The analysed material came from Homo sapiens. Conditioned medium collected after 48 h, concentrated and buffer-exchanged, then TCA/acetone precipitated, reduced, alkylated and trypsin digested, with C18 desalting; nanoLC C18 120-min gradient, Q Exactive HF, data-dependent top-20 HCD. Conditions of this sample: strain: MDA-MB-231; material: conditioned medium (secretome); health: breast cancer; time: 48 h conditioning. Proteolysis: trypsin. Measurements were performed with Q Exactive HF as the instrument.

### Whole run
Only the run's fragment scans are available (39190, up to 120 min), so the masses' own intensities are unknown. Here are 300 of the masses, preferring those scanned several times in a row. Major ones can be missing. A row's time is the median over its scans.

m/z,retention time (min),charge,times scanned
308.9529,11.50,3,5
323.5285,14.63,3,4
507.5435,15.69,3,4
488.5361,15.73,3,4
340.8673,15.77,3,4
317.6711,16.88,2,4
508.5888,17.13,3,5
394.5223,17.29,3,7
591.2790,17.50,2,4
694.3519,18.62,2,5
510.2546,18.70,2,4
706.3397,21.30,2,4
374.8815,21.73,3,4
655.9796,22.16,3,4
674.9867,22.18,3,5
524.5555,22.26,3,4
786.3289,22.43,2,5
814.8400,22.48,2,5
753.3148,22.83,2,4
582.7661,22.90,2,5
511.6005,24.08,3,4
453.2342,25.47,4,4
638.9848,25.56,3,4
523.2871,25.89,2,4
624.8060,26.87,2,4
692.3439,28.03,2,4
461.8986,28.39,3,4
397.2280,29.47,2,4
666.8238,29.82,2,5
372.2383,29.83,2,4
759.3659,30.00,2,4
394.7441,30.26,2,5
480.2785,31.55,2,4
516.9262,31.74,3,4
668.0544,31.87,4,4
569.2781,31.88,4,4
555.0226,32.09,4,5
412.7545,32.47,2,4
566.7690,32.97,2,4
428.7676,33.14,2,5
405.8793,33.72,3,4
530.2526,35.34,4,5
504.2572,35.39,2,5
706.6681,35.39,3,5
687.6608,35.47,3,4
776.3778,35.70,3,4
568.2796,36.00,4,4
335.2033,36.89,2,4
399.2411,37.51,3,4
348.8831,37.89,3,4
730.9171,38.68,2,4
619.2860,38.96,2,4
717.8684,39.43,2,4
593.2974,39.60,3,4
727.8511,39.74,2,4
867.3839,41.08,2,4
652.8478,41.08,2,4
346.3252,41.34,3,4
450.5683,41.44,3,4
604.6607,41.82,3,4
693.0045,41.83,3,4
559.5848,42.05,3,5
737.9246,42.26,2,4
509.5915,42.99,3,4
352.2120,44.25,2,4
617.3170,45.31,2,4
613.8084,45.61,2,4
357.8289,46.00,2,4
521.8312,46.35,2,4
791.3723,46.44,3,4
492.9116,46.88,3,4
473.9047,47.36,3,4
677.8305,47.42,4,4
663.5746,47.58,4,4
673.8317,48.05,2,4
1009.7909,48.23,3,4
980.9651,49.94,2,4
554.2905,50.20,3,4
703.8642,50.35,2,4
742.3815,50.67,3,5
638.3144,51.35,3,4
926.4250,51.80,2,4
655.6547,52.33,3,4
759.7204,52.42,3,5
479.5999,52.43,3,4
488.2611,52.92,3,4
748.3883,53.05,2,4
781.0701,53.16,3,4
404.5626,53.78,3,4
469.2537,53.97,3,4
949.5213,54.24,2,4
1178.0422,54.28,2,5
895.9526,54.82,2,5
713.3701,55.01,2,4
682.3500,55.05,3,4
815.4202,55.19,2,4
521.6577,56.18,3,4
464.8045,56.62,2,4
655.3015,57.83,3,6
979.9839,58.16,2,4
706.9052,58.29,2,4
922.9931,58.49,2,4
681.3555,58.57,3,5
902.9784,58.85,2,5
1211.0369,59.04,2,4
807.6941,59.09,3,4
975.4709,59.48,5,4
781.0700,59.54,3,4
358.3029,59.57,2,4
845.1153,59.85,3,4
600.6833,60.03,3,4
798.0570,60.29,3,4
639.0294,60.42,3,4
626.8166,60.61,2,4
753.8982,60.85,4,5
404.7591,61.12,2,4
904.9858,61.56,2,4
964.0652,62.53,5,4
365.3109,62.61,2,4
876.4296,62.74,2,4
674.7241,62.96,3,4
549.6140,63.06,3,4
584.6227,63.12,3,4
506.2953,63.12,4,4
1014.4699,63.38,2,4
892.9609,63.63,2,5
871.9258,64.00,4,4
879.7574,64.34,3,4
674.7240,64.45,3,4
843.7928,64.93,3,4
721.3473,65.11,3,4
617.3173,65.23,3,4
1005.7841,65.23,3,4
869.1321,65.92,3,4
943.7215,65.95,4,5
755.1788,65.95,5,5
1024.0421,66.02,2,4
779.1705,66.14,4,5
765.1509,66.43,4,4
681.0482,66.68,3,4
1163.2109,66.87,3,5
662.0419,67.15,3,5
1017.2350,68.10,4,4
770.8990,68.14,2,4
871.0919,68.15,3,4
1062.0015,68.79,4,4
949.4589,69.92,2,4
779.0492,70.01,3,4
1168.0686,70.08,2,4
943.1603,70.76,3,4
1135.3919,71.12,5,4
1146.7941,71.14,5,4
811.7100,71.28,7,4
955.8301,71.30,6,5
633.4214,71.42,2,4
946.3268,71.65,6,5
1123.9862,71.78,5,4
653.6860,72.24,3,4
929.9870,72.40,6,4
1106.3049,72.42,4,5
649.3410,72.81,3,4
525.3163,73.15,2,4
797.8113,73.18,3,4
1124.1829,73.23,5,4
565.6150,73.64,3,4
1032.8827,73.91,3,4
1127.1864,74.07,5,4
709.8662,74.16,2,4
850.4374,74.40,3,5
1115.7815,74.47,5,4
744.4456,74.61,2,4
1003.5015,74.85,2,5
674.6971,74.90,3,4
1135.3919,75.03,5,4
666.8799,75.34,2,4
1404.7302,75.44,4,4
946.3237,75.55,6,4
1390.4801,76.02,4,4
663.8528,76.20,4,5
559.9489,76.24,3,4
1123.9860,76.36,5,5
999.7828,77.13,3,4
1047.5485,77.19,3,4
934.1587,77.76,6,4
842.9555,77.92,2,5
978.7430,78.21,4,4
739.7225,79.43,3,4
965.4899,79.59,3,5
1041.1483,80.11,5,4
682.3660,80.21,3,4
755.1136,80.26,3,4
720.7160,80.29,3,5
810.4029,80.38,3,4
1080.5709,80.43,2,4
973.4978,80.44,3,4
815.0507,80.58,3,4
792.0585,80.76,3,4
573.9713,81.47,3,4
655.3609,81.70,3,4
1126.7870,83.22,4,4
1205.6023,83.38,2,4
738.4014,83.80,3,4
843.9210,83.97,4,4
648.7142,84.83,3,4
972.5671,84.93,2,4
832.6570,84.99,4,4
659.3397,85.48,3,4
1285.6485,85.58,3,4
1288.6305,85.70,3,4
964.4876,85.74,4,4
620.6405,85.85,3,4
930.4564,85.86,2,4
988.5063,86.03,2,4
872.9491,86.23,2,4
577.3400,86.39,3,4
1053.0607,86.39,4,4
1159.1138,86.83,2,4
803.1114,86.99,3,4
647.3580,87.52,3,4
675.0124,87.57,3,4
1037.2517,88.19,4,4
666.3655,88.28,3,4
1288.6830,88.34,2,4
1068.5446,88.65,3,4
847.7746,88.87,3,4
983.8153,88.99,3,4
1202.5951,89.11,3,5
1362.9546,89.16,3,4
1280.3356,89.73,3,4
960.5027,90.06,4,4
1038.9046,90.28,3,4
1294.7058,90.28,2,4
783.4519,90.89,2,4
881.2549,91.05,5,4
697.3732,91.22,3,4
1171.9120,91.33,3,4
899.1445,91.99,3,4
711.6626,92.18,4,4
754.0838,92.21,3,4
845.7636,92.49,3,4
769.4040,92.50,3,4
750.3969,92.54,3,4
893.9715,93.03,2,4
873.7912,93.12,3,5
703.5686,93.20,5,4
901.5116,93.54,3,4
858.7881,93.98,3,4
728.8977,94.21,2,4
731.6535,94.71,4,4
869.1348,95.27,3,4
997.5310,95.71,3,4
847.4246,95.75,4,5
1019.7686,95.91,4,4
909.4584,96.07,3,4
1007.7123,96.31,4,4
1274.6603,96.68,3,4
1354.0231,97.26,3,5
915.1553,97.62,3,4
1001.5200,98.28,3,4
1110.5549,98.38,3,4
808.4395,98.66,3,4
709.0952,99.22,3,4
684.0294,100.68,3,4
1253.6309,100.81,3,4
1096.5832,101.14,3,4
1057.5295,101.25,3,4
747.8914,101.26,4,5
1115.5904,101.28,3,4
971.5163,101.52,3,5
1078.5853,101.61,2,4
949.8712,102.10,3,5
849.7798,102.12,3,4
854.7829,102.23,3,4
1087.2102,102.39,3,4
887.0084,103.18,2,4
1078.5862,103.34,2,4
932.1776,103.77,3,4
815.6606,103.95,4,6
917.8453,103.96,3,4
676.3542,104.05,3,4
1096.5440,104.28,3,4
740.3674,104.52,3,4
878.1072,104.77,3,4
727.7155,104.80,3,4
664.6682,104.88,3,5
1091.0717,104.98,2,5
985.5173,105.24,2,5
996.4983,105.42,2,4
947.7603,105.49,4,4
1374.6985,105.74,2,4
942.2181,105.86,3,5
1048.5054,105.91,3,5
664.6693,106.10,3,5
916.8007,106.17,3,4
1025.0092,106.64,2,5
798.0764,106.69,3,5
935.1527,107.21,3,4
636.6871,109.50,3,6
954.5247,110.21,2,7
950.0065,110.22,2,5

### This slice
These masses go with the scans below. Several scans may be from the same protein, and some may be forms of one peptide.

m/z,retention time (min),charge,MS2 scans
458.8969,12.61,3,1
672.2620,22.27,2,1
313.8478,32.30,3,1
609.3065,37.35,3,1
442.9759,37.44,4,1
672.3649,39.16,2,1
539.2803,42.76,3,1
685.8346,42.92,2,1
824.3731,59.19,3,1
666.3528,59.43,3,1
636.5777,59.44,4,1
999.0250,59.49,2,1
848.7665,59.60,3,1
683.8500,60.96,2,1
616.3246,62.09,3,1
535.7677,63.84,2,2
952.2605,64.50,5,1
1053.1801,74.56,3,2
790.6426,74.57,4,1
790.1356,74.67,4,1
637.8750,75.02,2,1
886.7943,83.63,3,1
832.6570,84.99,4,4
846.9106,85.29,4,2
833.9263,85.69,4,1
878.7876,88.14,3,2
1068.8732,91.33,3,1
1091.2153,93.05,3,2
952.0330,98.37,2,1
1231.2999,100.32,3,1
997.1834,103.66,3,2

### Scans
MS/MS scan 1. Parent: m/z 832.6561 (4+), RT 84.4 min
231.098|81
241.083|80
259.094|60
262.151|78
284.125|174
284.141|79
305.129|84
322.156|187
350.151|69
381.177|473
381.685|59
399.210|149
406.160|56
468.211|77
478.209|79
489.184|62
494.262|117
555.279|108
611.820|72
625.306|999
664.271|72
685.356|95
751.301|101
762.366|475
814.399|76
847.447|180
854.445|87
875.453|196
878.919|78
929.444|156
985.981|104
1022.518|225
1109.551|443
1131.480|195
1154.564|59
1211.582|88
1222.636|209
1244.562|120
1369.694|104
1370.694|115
Peak annotations: [(231.098, "internal-TE"), (241.083, "internal-EE-H2O"), (259.094, "internal-EE"), (262.151, "y2"), (284.125, "internal-PAD"), (322.156, "a2"), (350.151, "b2"), (381.177, "internal-PPAD"), (381.685, "y6^2"), (399.210, "y3"), (406.160, "internal-EEF"), (478.209, "b3"), (489.184, "internal-TEEE"), (494.262, "internal-PPADL"), (555.279, "y9^2"), (611.820, "y10^2"), (625.306, "y5"), (664.271, "b5"), (685.356, "y11^2"), (751.301, "b6"), (762.366, "y6"), (814.399, "y13^2"), (875.453, "y7"), (878.919, "y14^2"), (929.444, "y15^2"), (985.981, "y16^2"), (1022.518, "y8"), (1109.551, "y9"), (1131.480, "b10"), (1222.636, "y10"), (1244.562, "b11"), (1369.694, "y11"), (1370.694, "y11 13C")]
Candidates, best first: {"WYQADSPPADLLLTEEEFLSFLHPEHSR": 0.99}
Protein: 45 kDa calcium-binding protein (SDF4, Q9BRK5)

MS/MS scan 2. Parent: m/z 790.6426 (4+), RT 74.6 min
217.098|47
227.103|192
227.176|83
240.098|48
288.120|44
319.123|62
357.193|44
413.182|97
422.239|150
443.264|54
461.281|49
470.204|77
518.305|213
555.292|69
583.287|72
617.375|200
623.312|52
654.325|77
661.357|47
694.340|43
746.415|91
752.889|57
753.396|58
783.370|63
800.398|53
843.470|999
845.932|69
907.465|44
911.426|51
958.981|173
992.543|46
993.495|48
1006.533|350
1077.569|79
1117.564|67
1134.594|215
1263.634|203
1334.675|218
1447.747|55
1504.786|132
Peak annotations: [(227.103, "internal-PE"), (227.176, "b2"), (288.120, "internal-SAE"), (357.193, "internal-WGL"), (413.182, "internal-WPE"), (422.239, "y8^2"), (443.264, "b4-H2O"), (461.281, "b4"), (470.204, "internal-PEWG"), (518.305, "y5"), (583.287, "internal-PEWGL"), (617.375, "y6"), (623.312, "y11-H2O^2"), (654.325, "internal-PEWGLA"), (661.357, "b6"), (746.415, "y7"), (752.889, "y14^2"), (753.396, "y14^2 13C"), (843.470, "y8"), (845.932, "y15^2"), (958.981, "y17^2"), (1006.533, "y9"), (1117.564, "y10-NH3"), (1134.594, "y10"), (1263.634, "y11"), (1334.675, "y12"), (1447.747, "y13"), (1504.786, "y14")]
Candidates, best first: {"LLFSAESFC(cam)WPEWGLAEQYPEVGTGKR selected as M+2": 0.99}
Protein: Multifunctional procollagen lysine hydroxylase and glycosyltransferase LH3 (PLOD3, O60568)

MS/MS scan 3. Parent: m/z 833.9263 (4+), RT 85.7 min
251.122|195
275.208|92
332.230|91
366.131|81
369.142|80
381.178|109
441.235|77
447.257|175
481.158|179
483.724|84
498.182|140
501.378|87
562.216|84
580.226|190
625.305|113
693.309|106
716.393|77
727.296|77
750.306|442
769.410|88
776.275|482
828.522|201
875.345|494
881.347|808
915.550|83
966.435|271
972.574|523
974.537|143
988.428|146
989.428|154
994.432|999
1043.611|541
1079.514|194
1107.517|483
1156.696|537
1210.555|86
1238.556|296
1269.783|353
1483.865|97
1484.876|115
Peak annotations: [(275.208, "y2"), (366.131, "internal-DSY"), (441.235, "internal-PTEL"), (481.158, "internal-DSYD"), (501.378, "y4"), (750.306, "b6"), (828.522, "y7"), (881.347, "b7"), (915.550, "y8"), (966.435, "a8"), (972.574, "y9"), (974.537, "y18^2"), (994.432, "b8"), (1043.611, "y10"), (1079.514, "a9"), (1107.517, "b9"), (1156.696, "y11"), (1210.555, "a10"), (1238.556, "b10"), (1269.783, "y12"), (1483.865, "y14"), (1484.876, "y14 13C")]
Candidates, best first: {"YADREDMIIMFVDSYDVILAGSPTELLKK": 0.99}
Protein: Multifunctional procollagen lysine hydroxylase and glycosyltransferase LH3 (PLOD3, O60568)

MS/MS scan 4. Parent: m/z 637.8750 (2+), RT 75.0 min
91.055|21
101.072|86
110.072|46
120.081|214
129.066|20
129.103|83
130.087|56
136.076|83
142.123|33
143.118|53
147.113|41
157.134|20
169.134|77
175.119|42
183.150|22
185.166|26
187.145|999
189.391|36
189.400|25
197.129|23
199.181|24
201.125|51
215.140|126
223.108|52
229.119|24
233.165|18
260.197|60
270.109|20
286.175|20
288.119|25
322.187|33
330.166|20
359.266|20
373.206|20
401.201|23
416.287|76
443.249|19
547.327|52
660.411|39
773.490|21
Peak annotations: [(129.103, "y1-H2O"), (130.087, "y1-NH3"), (147.113, "y1"), (187.145, "a2"), (197.129, "b2-H2O"), (201.125, "internal-DI-CO"), (215.140, "b2"), (229.119, "internal-DI"), (260.197, "y2"), (270.109, "internal-ATD-H2O"), (286.175, "b3"), (288.119, "internal-ATD"), (330.166, "internal-TDI"), (359.266, "y3"), (401.201, "internal-LATD"), (416.287, "y4"), (443.249, "internal-TDIL"), (547.327, "y5"), (660.411, "y6"), (773.490, "y7")]
Candidates, best first: {"TLATDILMGVLK": 0.99}
Protein: ATP-dependent RNA helicase DHX15 (DHX15, O43143)

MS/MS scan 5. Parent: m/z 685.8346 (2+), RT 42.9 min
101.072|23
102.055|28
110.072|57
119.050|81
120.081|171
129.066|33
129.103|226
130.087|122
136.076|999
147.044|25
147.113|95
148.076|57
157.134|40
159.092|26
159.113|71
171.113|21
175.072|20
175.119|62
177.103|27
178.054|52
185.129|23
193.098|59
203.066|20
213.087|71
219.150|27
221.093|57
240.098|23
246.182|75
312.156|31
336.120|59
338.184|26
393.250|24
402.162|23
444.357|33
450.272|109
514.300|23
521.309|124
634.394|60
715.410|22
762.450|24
Peak annotations: [(101.072, "imm Q"), (102.055, "imm E"), (120.081, "imm F"), (129.066, "internal-AG"), (129.103, "y1-H2O"), (130.087, "y1-NH3"), (136.076, "imm Y"), (147.113, "y1"), (157.134, "internal-IA-CO"), (175.072, "internal-DS-CO"), (185.129, "internal-IA"), (193.098, "a2"), (203.066, "internal-DS"), (221.093, "b2"), (246.182, "y2"), (336.120, "b3"), (393.250, "y3"), (402.162, "internal-SGEQ"), (450.272, "y4"), (521.309, "y5"), (634.394, "y6"), (762.450, "y7")]
Candidates, best first: {"YGDSGEQIAGFVK": 0.99}
Protein: Lysosomal protective protein (CTSA, P10619)

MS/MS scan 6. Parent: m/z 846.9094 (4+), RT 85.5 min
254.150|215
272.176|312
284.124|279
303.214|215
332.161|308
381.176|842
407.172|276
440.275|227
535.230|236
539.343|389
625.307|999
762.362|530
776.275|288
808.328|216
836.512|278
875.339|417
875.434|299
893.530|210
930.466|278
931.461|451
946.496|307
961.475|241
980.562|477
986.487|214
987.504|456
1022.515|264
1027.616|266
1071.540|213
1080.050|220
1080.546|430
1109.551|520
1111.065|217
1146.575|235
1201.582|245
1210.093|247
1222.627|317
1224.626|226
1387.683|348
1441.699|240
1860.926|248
Peak annotations: [(284.124, "internal-PAD"), (381.176, "internal-PPAD"), (407.172, "b2"), (535.230, "b3"), (625.307, "y5"), (762.362, "y6"), (808.328, "b6"), (1022.515, "y8"), (1109.551, "y9"), (1222.627, "y10")]
Candidates, best first: {"(cam)-WYQADSPPADLLLTEEEFLSFLHPEHSR": 0.40}
Protein: 45 kDa calcium-binding protein (SDF4, Q9BRK5), if the peptide is right

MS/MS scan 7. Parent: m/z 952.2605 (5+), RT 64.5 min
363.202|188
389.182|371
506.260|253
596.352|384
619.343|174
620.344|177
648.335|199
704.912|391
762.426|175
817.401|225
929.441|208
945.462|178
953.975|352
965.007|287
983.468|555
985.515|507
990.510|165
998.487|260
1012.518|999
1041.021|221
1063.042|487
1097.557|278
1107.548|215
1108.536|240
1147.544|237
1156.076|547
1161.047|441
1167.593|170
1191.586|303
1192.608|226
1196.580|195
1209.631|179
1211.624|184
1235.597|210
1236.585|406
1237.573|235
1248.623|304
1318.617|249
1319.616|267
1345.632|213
Peak annotations: nothing assigned
Candidates, best first: unknown

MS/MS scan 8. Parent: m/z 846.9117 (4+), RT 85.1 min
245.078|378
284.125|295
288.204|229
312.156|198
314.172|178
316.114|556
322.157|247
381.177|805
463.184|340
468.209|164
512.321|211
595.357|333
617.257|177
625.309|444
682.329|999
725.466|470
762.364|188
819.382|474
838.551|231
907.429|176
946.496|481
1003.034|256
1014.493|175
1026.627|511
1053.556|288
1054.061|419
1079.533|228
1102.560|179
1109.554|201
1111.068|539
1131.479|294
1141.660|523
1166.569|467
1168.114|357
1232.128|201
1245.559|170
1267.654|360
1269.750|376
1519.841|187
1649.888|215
Peak annotations: [(284.125, "internal-PAD"), (322.157, "a2"), (381.177, "internal-PPAD"), (682.329, "y5"), (819.382, "y6"), (907.429, "y14^2"), (1014.493, "y16^2"), (1079.533, "y8"), (1131.479, "b10"), (1166.569, "y9")]
Candidates, best first: {"WYQADSPPADLLLTEEEFLSFLHPEH(cam)SR": 0.20, "WYQADSPPADLLLTEEEFLSFLH(cam)PEHSR": 0.15}
Localization is not certain.
Protein: 45 kDa calcium-binding protein (SDF4, Q9BRK5), if the peptide is right

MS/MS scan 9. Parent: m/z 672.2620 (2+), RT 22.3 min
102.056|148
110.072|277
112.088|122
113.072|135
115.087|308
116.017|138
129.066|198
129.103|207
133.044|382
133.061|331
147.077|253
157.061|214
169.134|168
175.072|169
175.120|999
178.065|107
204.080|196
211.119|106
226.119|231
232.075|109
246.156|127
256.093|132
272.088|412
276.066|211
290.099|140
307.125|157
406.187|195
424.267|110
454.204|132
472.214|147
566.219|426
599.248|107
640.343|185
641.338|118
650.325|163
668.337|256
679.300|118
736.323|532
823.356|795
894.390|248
Peak annotations: [(112.088, "imm R-NH3"), (133.044, "imm C(cam)"), (147.077, "a2"), (157.061, "b2-H2O"), (175.072, "b2"), (175.120, "y1"), (204.080, "internal-C(cam)A-CO"), (232.075, "internal-C(cam)A"), (246.156, "y2"), (272.088, "b3-H2O"), (276.066, "internal-DC(cam)"), (290.099, "b3"), (406.187, "y3"), (566.219, "y4"), (679.300, "y5"), (736.323, "y6"), (823.356, "y7"), (894.390, "y8")]
Candidates, best first: {"SSDC(cam)ASGLC(cam)C(cam)AR": 0.99}
Protein: Dickkopf-related protein 1 (DKK1, O94907)

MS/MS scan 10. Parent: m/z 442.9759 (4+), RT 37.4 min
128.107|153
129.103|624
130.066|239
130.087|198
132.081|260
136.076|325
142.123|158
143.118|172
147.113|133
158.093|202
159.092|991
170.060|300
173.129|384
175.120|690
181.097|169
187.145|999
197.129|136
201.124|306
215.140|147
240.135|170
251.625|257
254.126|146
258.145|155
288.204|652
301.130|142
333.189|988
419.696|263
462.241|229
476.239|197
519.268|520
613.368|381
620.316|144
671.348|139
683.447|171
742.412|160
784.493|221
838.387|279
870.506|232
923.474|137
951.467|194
Peak annotations: [(136.076, "imm Y"), (158.093, "y1-NH3"), (159.092, "imm W"), (175.120, "y1"), (187.145, "a2"), (197.129, "b2-H2O"), (215.140, "b2"), (251.625, "y4-NH3^2"), (301.130, "internal-HY"), (333.189, "y3"), (419.696, "b7^2"), (476.239, "b8^2"), (519.268, "y4"), (620.316, "y5"), (838.387, "b7"), (923.474, "a8"), (951.467, "b8")]
Candidates, best first: {"LTHYHEGLPTTWGTR": 0.99}
Protein: Multifunctional procollagen lysine hydroxylase and glycosyltransferase LH3 (PLOD3, O60568)

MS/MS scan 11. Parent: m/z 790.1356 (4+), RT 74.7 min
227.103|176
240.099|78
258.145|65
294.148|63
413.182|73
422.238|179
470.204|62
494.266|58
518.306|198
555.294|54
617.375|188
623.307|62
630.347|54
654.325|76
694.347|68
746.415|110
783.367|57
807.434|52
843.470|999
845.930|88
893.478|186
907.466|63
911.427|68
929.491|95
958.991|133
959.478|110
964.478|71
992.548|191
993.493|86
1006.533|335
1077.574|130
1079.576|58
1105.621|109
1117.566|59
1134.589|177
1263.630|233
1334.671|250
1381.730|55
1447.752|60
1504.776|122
Peak annotations: [(227.103, "internal-PE"), (258.145, "internal-VGT"), (413.182, "internal-WPE"), (422.238, "y8^2"), (470.204, "internal-PEWG"), (518.306, "y5"), (617.375, "y6"), (654.325, "internal-PEWGLA"), (746.415, "y7"), (843.470, "y8"), (845.930, "y15^2"), (1006.533, "y9"), (1117.566, "y10-NH3"), (1134.589, "y10"), (1263.630, "y11"), (1334.671, "y12"), (1447.752, "y13"), (1504.776, "y14")]
Candidates, best first: {"LLFSAESFC(cam)WPEWGLAEQYPEVGTGKR": 0.90}
Protein: Multifunctional procollagen lysine hydroxylase and glycosyltransferase LH3 (PLOD3, O60568)

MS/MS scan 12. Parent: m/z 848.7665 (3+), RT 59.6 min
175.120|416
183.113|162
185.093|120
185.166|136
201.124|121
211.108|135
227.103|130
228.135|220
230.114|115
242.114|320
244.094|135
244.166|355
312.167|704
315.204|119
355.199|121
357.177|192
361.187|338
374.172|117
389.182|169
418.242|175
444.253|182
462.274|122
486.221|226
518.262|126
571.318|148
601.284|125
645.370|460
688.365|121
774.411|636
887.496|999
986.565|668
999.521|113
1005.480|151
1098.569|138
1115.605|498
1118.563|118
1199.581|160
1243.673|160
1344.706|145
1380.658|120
Peak annotations: [(175.120, "y1"), (211.108, "b2-NH3"), (228.135, "b2"), (230.114, "internal-TQ"), (244.094, "internal-NE"), (355.199, "b6-H2O^2"), (357.177, "b3"), (418.242, "y3"), (444.253, "y7^2"), (486.221, "b4"), (645.370, "y5"), (774.411, "y6"), (887.496, "y7"), (986.565, "y8"), (1115.605, "y9"), (1118.563, "b19-H2O^2"), (1199.581, "b10"), (1243.673, "y10"), (1344.706, "y11")]
Candidates, best first: {"LNEELKVDEETQEVLENLKDR selected as M+1": 0.90}
Protein: 45 kDa calcium-binding protein (SDF4, Q9BRK5)

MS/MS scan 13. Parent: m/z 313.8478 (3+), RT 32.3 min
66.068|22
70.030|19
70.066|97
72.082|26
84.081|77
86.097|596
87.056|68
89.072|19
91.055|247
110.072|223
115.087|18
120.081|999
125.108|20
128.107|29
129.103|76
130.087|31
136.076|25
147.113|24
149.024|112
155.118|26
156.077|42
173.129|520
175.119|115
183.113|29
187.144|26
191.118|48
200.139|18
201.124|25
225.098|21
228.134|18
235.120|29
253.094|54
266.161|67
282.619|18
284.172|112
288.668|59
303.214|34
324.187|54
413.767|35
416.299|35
Peak annotations: nothing assigned
Candidates, best first: not identified

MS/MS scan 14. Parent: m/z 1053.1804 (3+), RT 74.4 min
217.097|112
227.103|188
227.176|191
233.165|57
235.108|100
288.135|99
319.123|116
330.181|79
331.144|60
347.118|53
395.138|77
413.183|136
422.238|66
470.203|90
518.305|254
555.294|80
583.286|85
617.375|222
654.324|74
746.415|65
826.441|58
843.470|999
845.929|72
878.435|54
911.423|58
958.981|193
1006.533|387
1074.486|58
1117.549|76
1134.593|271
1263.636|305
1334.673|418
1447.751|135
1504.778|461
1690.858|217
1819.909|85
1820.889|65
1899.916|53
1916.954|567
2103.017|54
The same neutral mass as scan 11, in a different charge state and at about the same time. The peaks in common include scan 11's y8^2, y9, y10, y11, y12, y13, y14 and y15^2.
Peak annotations: [(217.097, "internal-FS-H2O"), (227.103, "internal-PE"), (227.176, "b2"), (235.108, "internal-FS"), (319.123, "internal-C(cam)W-CO"), (347.118, "internal-C(cam)W"), (395.138, "internal-SFC(cam)"), (413.183, "internal-WPE"), (422.238, "y8^2"), (470.203, "internal-PEWG"), (518.305, "y5"), (583.286, "internal-PEWGL"), (617.375, "y6"), (654.324, "internal-PEWGLA"), (746.415, "y7"), (826.441, "y8-NH3"), (843.470, "y8"), (845.929, "y15^2"), (958.981, "y17^2"), (1006.533, "y9"), (1134.593, "y10"), (1263.636, "y11"), (1334.673, "y12"), (1447.751, "y13"), (1504.778, "y14"), (1690.858, "y15"), (1819.909, "y16"), (1899.916, "y17-NH3"), (1916.954, "y17"), (2103.017, "y18")]
Candidates, best first: {"LLFSAESFC(cam)WPEWGLAEQYPEVGTGKR": 0.99}
Protein: Multifunctional procollagen lysine hydroxylase and glycosyltransferase LH3 (PLOD3, O60568)

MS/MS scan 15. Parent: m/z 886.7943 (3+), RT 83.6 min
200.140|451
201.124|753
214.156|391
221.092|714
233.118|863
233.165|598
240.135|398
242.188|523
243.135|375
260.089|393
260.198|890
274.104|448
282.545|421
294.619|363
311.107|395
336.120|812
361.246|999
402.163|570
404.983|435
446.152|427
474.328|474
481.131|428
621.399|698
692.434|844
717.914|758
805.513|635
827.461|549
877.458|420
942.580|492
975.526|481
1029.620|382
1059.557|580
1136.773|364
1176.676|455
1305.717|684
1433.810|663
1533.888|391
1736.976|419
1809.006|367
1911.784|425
Peak annotations: [(221.092, "b2"), (242.188, "y2-H2O"), (260.089, "internal-GDS"), (260.198, "y2"), (274.104, "internal-SGE"), (336.120, "b3"), (361.246, "y3"), (402.163, "internal-SGEQ"), (474.328, "y4"), (621.399, "y5"), (692.434, "y6"), (805.513, "y7"), (942.580, "y8"), (1029.620, "y9"), (1176.676, "y10"), (1305.717, "y11"), (1433.810, "y12"), (1736.976, "y15")]
Candidates, best first: {"YGDSGEQIAGFVKEFSHIAFLTIK selected as M+1": 0.95}
Protein: Lysosomal protective protein (CTSA, P10619)

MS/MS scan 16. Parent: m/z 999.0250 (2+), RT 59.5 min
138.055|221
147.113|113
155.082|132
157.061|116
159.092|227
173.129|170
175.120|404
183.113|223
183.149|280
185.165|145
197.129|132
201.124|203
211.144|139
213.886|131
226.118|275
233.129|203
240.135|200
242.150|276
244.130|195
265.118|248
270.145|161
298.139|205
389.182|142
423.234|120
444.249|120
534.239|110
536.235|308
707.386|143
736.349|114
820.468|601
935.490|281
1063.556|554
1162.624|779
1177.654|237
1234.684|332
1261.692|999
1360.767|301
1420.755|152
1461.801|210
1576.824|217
Peak annotations: [(173.129, "internal-TV-CO"), (175.120, "y1"), (183.113, "internal-TV-H2O"), (201.124, "internal-TV"), (244.130, "internal-KD"), (265.118, "a2"), (423.234, "y3"), (536.235, "b4"), (707.386, "y6"), (736.349, "b6"), (820.468, "y7"), (935.490, "y8"), (1063.556, "y9"), (1162.624, "y10"), (1261.692, "y11"), (1360.767, "y12"), (1461.801, "y13"), (1576.824, "y14")]
Candidates, best first: {"YEKDTVVVQDLGNIFTR": 0.99}
Protein: Lysosomal protective protein (CTSA, P10619)

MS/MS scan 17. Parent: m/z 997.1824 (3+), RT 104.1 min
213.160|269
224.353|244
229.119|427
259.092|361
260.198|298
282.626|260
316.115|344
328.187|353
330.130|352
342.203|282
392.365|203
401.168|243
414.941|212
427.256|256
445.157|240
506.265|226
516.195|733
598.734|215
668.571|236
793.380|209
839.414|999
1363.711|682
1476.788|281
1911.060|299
Peak annotations: nothing assigned
Candidates, best first: unknown
Some peaks fit a peptide that may have been co-isolated: DAEEAISQTIDTIVDMIK (2+, m/z 996.50): y2 260.198, b3 316.115, b4 445.157, y4 506.265, b5 516.195, y12 1363.711

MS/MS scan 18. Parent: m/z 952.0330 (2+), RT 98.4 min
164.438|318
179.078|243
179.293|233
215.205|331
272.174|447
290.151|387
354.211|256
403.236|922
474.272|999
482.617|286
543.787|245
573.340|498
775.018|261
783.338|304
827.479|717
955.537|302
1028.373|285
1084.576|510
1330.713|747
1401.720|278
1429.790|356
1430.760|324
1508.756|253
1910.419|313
Peak annotations: [(272.174, "y2"), (290.151, "b2"), (403.236, "b3"), (474.272, "b4"), (573.340, "b5"), (827.479, "y7"), (955.537, "y8"), (1084.576, "y9"), (1330.713, "y11"), (1429.790, "y12")]
Candidates, best first: {"(carb)-VFLAVFVEQPTPFLPR": 0.90}
Protein: Multifunctional procollagen lysine hydroxylase and glycosyltransferase LH3 (PLOD3, O60568)

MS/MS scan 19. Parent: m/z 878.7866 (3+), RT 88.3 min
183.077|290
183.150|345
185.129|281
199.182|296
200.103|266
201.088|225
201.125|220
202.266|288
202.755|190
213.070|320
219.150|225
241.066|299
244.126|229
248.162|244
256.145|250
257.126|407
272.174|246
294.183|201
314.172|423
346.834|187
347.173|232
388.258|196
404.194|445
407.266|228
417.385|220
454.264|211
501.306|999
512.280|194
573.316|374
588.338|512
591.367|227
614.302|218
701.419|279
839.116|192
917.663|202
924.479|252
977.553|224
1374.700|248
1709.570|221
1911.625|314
Peak annotations: [(185.129, "b2"), (248.162, "y2"), (314.172, "b3"), (501.306, "y5"), (588.338, "y6"), (701.419, "y7")]
Candidates, best first: {"LAEVWMDEFKNFFYIISPGVTK": 0.90}
Protein: Polypeptide N-acetylgalactosaminyltransferase 1 (GALNT1, Q10472)

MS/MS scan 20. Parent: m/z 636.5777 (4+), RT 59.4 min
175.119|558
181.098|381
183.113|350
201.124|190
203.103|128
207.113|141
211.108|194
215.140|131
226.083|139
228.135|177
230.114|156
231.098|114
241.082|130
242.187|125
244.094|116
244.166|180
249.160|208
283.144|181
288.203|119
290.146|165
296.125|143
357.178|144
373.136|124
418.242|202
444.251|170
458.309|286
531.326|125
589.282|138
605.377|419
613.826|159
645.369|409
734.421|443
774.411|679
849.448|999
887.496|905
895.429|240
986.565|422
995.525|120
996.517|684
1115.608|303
Peak annotations: [(175.119, "y1"), (203.103, "internal-ET-CO"), (211.108, "b2-NH3"), (226.083, "internal-NE-H2O"), (228.135, "b2"), (230.114, "internal-TQ"), (231.098, "internal-ET"), (242.187, "internal-LK"), (244.094, "internal-NE"), (290.146, "y2"), (357.178, "b3"), (373.136, "internal-NEE"), (418.242, "y3"), (444.251, "y7^2"), (531.326, "y4"), (613.826, "y10-NH3^2"), (645.369, "y5"), (774.411, "y6"), (887.496, "y7"), (986.565, "y8"), (1115.608, "y9")]
Candidates, best first: {"LNEELKVDEETQEVLENLKDR": 0.99}
Protein: 45 kDa calcium-binding protein (SDF4, Q9BRK5)

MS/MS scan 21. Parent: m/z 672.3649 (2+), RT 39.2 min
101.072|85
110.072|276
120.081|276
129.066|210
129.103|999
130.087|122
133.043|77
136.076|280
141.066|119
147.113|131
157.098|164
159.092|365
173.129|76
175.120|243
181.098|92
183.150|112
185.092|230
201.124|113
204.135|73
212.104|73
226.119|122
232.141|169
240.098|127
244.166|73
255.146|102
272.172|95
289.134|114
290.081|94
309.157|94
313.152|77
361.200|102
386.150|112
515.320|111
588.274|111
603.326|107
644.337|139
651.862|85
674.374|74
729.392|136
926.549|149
Peak annotations: [(133.043, "imm C(cam)"), (175.120, "y1"), (255.146, "y2-NH3"), (272.172, "y2"), (289.134, "b2"), (603.326, "y5"), (926.549, "y8")]
Candidates, best first: {"KC(cam)EPIIMTVPR": 0.90}
Protein: Coronin-1C (CORO1C, Q9ULV4) (or a close relative)

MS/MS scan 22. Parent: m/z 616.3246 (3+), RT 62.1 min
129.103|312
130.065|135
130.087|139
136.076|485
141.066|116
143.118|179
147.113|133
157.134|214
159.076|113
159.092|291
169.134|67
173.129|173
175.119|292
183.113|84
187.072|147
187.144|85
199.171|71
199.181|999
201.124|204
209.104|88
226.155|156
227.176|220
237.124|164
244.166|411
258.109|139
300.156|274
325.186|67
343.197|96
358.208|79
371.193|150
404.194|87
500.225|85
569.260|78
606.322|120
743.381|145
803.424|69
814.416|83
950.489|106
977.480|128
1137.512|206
Peak annotations: [(129.103, "y1-H2O"), (130.087, "y1-NH3"), (136.076, "imm Y"), (147.113, "y1"), (159.076, "internal-AD-CO"), (187.072, "internal-AD"), (199.181, "a2"), (209.104, "internal-AH"), (226.155, "y2-H2O"), (227.176, "b2"), (244.166, "y2"), (258.109, "internal-ADA"), (300.156, "internal-LAD"), (358.208, "y3"), (371.193, "internal-LADA"), (500.225, "internal-HTFN"), (569.260, "y9^2"), (606.322, "y5"), (743.381, "y6"), (814.416, "y7"), (977.480, "y8"), (1137.512, "y9")]
Candidates, best first: {"LILADALC(cam)YAHTFNPK": 0.99}
Protein: Cytosol aminopeptidase (LAP3, P28838)

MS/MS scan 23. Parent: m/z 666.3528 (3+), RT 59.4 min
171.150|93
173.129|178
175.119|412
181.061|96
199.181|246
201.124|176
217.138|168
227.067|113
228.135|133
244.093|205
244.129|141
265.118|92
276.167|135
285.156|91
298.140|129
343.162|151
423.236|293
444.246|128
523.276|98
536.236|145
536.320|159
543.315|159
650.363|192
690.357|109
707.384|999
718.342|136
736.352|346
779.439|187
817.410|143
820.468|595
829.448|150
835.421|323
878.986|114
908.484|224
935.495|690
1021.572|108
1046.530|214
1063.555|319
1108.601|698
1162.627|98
Same neutral mass as scan 16, at another charge and at about the same time. Shared peaks include scan 16's b6, y1, y3, y6, y7, y8, y9 and y10.
Peak annotations: [(173.129, "internal-TV-CO"), (175.119, "y1"), (201.124, "internal-TV"), (228.135, "internal-VQ"), (244.093, "internal-QD"), (244.129, "internal-KD"), (265.118, "a2"), (276.167, "y2"), (285.156, "internal-LGN"), (343.162, "internal-VQD"), (423.236, "y3"), (444.246, "internal-KDTV"), (523.276, "y9-H2O^2"), (536.236, "b4"), (536.320, "y4"), (650.363, "y5"), (690.357, "y6-NH3"), (707.384, "y6"), (718.342, "b6-H2O"), (736.352, "b6"), (817.410, "b7-H2O"), (820.468, "y7"), (835.421, "b7"), (908.484, "y16-H2O^2"), (935.495, "y8"), (1046.530, "y9-NH3"), (1063.555, "y9"), (1162.627, "y10")]
Candidates, best first: {"YEKDTVVVQDLGNIFTR": 0.99}
Protein: Lysosomal protective protein (CTSA, P10619)

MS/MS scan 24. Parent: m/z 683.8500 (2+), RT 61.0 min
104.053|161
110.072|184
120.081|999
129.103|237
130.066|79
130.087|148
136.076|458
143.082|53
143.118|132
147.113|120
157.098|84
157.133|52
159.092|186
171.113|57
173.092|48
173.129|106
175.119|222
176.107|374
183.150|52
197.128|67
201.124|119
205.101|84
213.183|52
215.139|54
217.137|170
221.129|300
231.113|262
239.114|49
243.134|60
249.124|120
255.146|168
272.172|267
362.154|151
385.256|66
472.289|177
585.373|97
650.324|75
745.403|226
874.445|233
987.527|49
Peak annotations: [(104.053, "imm M"), (120.081, "imm F"), (173.129, "internal-LS-CO"), (175.119, "y1"), (201.124, "internal-LS"), (215.139, "internal-LE-CO"), (221.129, "a2"), (231.113, "b2-H2O"), (243.134, "internal-LE"), (249.124, "b2"), (255.146, "y2-NH3"), (272.172, "y2"), (362.154, "b3-H2O"), (385.256, "y3"), (472.289, "y4"), (585.373, "y5"), (745.403, "y6"), (874.445, "y7"), (987.527, "y8")]
Candidates, best first: {"FTMLEC(cam)LSLPR": 0.99}
Protein: Ephrin type-B receptor 4 (EPHB4, P54760)

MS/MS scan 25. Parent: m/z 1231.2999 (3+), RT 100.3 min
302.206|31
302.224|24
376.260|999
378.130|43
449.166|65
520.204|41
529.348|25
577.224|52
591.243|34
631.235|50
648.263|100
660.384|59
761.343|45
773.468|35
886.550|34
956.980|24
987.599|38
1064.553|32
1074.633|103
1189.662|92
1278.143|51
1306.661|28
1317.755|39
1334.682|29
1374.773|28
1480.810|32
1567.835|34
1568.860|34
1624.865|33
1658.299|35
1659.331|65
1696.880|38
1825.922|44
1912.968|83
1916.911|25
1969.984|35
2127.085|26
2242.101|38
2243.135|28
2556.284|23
Peak annotations: [(956.980, "y18^2"), (1064.553, "b21^2"), (2127.085, "y20")]
Candidates, best first: {"GSPNANEPPLVFVGKGITFDSGGISIKASANMDLMR selected as M+1": 0.55}
Protein: Cytosol aminopeptidase (LAP3, P28838), if the peptide is right

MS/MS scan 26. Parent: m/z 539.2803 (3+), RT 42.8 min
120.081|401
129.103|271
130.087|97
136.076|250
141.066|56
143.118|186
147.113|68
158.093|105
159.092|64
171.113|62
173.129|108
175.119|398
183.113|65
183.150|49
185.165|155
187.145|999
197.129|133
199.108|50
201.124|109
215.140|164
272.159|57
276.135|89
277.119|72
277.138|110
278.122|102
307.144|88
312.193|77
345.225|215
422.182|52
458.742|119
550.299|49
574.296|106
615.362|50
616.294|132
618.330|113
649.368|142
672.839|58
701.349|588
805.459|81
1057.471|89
Peak annotations: [(143.118, "internal-LG-CO"), (158.093, "y1-NH3"), (159.092, "imm W"), (171.113, "internal-LG"), (175.119, "y1"), (187.145, "a2"), (197.129, "b2-H2O"), (215.140, "b2"), (272.159, "b3"), (345.225, "y3"), (458.742, "y8^2"), (574.296, "y6"), (616.294, "y11^2"), (672.839, "y12^2"), (701.349, "y13^2")]
Candidates, best first: {"TLGLGEEWRGGDVAR": 0.99}
Protein: Multifunctional procollagen lysine hydroxylase and glycosyltransferase LH3 (PLOD3, O60568)

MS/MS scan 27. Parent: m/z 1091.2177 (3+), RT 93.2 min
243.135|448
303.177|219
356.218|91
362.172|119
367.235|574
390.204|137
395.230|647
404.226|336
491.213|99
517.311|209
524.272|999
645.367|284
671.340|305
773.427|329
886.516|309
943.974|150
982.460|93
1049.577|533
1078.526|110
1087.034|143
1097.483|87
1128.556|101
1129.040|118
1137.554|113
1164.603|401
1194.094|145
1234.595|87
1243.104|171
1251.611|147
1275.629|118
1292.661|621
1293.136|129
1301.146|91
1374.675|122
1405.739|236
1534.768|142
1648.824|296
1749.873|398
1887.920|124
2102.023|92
Peak annotations: [(243.135, "internal-LE"), (303.177, "y3"), (356.218, "internal-LLE"), (362.172, "internal-FVD"), (367.235, "a4"), (390.204, "internal-LEF"), (395.230, "b4"), (404.226, "y4"), (491.213, "internal-EFVD"), (517.311, "y5"), (524.272, "b5"), (645.367, "y6"), (671.340, "b6"), (773.427, "y7"), (886.516, "y8"), (943.974, "y16^2"), (1049.577, "y9"), (1078.526, "y19-NH3^2"), (1087.034, "y19^2"), (1128.556, "y20-H2O^2"), (1129.040, "y20-NH3^2"), (1137.554, "y20^2"), (1164.603, "y10"), (1194.094, "y21^2"), (1243.104, "y22-NH3^2"), (1251.611, "y22^2"), (1275.629, "y11-NH3"), (1292.661, "y11"), (1301.146, "y23^2"), (1374.675, "y24^2"), (1405.739, "y12"), (1534.768, "y13"), (1648.824, "y14"), (1749.873, "y15"), (2102.023, "y18")]
Candidates, best first: {"(pyro)-QGLLEFVDITATNHTNEIQDYLQQLTGAR": 0.99}
Protein: Glutaredoxin-1 (GLRX, P35754)

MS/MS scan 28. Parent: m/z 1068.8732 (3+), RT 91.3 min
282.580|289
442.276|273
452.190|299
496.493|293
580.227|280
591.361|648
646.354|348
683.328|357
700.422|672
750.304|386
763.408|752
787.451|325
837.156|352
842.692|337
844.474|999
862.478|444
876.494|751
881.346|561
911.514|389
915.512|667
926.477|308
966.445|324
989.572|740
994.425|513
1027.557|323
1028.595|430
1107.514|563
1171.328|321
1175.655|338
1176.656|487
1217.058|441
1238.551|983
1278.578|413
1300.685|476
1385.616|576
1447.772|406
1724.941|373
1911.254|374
Relative to scan 3, the neutral mass is about 128.08 Da lighter. Recurring here: that scan's b6, b7, b8, b9 and b10. Shifted by that mass: scan 3's y10 to 915.512 (y9 here), y11 to 1028.595 (y10 here).
Peak annotations: [(700.422, "y6"), (750.304, "b6"), (787.451, "y7"), (844.474, "y8"), (881.346, "b7"), (915.512, "y9"), (994.425, "b8"), (1028.595, "y10"), (1107.514, "b9"), (1238.551, "b10"), (1385.616, "b11")]
Candidates, best first: {"YADREDMIIMFVDSYDVILAGSPTELLK": 0.90}
Protein: Multifunctional procollagen lysine hydroxylase and glycosyltransferase LH3 (PLOD3, O60568)

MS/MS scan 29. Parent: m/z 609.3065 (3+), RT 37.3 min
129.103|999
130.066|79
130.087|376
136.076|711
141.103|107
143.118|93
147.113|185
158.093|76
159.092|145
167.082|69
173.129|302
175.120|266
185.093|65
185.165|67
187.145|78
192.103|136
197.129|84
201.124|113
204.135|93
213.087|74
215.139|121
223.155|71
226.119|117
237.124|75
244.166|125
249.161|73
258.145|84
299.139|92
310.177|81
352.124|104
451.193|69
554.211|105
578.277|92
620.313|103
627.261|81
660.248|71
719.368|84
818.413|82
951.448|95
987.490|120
Peak annotations: [(136.076, "imm Y"), (158.093, "y1-NH3"), (159.092, "imm W"), (175.120, "y1"), (187.145, "a2"), (197.129, "b2-H2O"), (215.139, "b2"), (620.313, "y5"), (818.413, "y7")]
Candidates, best first: {"LTH(cam)YHEGLPTTWGTR": 0.15, "LTHYH(cam)EGLPTTWGTR": 0.15}
Localization is not certain.
Protein: Multifunctional procollagen lysine hydroxylase and glycosyltransferase LH3 (PLOD3, O60568), if the peptide is right

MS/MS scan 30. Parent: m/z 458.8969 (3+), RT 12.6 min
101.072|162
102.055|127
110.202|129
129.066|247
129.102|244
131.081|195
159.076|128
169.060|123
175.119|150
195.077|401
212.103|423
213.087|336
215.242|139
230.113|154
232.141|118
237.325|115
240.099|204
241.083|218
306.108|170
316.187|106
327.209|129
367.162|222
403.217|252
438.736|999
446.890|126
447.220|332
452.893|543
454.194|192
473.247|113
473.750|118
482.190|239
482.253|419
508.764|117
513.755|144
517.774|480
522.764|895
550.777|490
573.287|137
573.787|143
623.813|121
Peak annotations: [(101.072, "a1"), (102.055, "imm E"), (175.119, "y1"), (212.103, "b2-H2O"), (213.087, "b2-NH3"), (230.113, "b2"), (452.893, "prec-H2O^3"), (473.247, "y6^2"), (473.750, "y6^2 13C"), (508.764, "y7^2"), (573.287, "y8^2"), (573.787, "y8^2 13C"), (623.813, "y9^2")]
Candidates, best first: {"QTEARE(cam)IEWR": 0.40, "QTEAREIE(cam)WR": 0.35}
Localization is not certain.
Protein: Centrosome-associated protein CEP250 (CEP250, Q9BV73), if the peptide is right

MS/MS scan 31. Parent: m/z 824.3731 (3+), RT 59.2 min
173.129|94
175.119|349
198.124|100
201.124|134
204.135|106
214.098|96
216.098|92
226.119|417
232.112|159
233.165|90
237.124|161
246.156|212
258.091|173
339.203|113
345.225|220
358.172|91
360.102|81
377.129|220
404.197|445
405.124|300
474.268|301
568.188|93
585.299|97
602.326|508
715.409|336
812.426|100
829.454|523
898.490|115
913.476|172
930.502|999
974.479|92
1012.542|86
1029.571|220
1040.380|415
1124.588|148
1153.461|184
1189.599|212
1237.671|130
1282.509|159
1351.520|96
Peak annotations: [(173.129, "internal-VT-CO"), (175.119, "y1"), (201.124, "internal-VT"), (216.098, "internal-TN"), (246.156, "y2"), (345.225, "y3"), (358.172, "internal-DNK"), (377.129, "a3"), (405.124, "b3"), (474.268, "y4"), (568.188, "b4"), (585.299, "y5-NH3"), (602.326, "y5"), (715.409, "y6"), (812.426, "y7-NH3"), (829.454, "y7"), (913.476, "y8-NH3"), (930.502, "y8"), (1012.542, "y9-NH3"), (1029.571, "y9"), (1040.380, "b8"), (1153.461, "b9"), (1189.599, "y10"), (1282.509, "b10")]
Candidates, best first: {"C(cam)N(-nh3)FYDNKDLEC(cam)VTNLQEVAR": 0.65, "C(cam)NFYDN(-nh3)KDLEC(cam)VTNLQEVAR": 0.05}
Localization is not certain.
Protein: Lysosomal protective protein (CTSA, P10619), if the peptide is right

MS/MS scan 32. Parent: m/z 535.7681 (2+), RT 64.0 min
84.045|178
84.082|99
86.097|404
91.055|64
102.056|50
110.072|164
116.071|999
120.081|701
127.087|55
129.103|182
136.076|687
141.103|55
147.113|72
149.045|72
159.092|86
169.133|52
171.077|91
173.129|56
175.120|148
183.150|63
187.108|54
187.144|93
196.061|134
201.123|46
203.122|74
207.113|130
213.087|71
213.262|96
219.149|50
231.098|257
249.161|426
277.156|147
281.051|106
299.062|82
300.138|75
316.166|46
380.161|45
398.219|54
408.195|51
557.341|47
Peak annotations: [(86.097, "imm L/I"), (116.071, "y1"), (120.081, "imm F"), (136.076, "imm Y"), (187.108, "internal-VS"), (213.087, "y2-H2O"), (231.098, "y2"), (249.161, "a2"), (277.156, "b2"), (408.195, "b3")]
Candidates, best first: {"YIMVSFVDP": 0.90}
Protein: Multifunctional procollagen lysine hydroxylase and glycosyltransferase LH3 (PLOD3, O60568)

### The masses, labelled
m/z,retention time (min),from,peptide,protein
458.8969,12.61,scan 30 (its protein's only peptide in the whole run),QTEARE(cam)IEWR (only a guess),"CEP250, if the peptide is right (rests on one peptide)"
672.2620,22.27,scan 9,SSDC(cam)ASGLC(cam)C(cam)AR,DKK1
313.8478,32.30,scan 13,no label,-
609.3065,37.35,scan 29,LTH(cam)YHEGLPTTWGTR (only a guess),"PLOD3, if the peptide is right"
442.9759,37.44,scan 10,LTHYHEGLPTTWGTR,PLOD3
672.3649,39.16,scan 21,KC(cam)EPIIMTVPR,CORO1C (or a close relative)
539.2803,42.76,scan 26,TLGLGEEWRGGDVAR,PLOD3
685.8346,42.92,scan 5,YGDSGEQIAGFVK,CTSA
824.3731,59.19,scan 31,C(cam)N(-nh3)FYDNKDLEC(cam)VTNLQEVAR (uncertain),"CTSA, if the peptide is right"
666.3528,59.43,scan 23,YEKDTVVVQDLGNIFTR,CTSA
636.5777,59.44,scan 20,LNEELKVDEETQEVLENLKDR,SDF4
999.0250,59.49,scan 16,YEKDTVVVQDLGNIFTR,CTSA
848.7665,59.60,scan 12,LNEELKVDEETQEVLENLKDR selected as M+1,SDF4
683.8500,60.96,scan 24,FTMLEC(cam)LSLPR,EPHB4
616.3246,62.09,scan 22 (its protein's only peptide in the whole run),LILADALC(cam)YAHTFNPK,LAP3 (rests on one peptide)
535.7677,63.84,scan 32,YIMVSFVDP,PLOD3
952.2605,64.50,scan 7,no label,-
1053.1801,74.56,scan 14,LLFSAESFC(cam)WPEWGLAEQYPEVGTGKR,PLOD3
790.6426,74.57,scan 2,LLFSAESFC(cam)WPEWGLAEQYPEVGTGKR selected as M+2,PLOD3
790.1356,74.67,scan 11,LLFSAESFC(cam)WPEWGLAEQYPEVGTGKR,PLOD3
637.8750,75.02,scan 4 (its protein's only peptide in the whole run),TLATDILMGVLK,DHX15 (rests on one peptide)
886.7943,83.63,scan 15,YGDSGEQIAGFVKEFSHIAFLTIK selected as M+1,CTSA
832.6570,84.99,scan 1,WYQADSPPADLLLTEEEFLSFLHPEHSR,SDF4
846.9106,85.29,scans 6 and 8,(cam)-WYQADSPPADLLLTEEEFLSFLHPEHSR (only a guess),"SDF4, if the peptide is right"
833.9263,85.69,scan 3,YADREDMIIMFVDSYDVILAGSPTELLKK,PLOD3
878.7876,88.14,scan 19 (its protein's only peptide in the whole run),LAEVWMDEFKNFFYIISPGVTK,GALNT1 (rests on one peptide)
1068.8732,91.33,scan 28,YADREDMIIMFVDSYDVILAGSPTELLK,PLOD3
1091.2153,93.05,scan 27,(pyro)-QGLLEFVDITATNHTNEIQDYLQQLTGAR,GLRX
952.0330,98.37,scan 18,(carb)-VFLAVFVEQPTPFLPR,PLOD3
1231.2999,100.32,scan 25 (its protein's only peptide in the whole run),GSPNANEPPLVFVGKGITFDSGGISIKASANMDLMR selected as M+1 (uncertain),"LAP3, if the peptide is right (rests on one peptide)"
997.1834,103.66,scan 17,no label,-

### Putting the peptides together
- Scans 1, 12 and 20: 2 peptides of 45 kDa calcium-binding protein (SDF4, Q9BRK5). These scans cover residues 183-231 of its 362 residues. Scans 6 and 8 may belong here too.
- Scans 2, 3, 10, 11, 14, 18, 26, 28 and 32: 7 peptides of Multifunctional procollagen lysine hydroxylase and glycosyltransferase LH3 (PLOD3, O60568). These scans cover residues 68-82, 100-128, 136-162, 298-313 and 715-738 of its 738 residues. Scan 29 may belong here too.
- Scans 5, 15, 16 and 23: 3 peptides of Lysosomal protective protein (CTSA, P10619). These scans cover residues 291-307 and 430-453 of its 480 residues. Scan 31 may belong here too.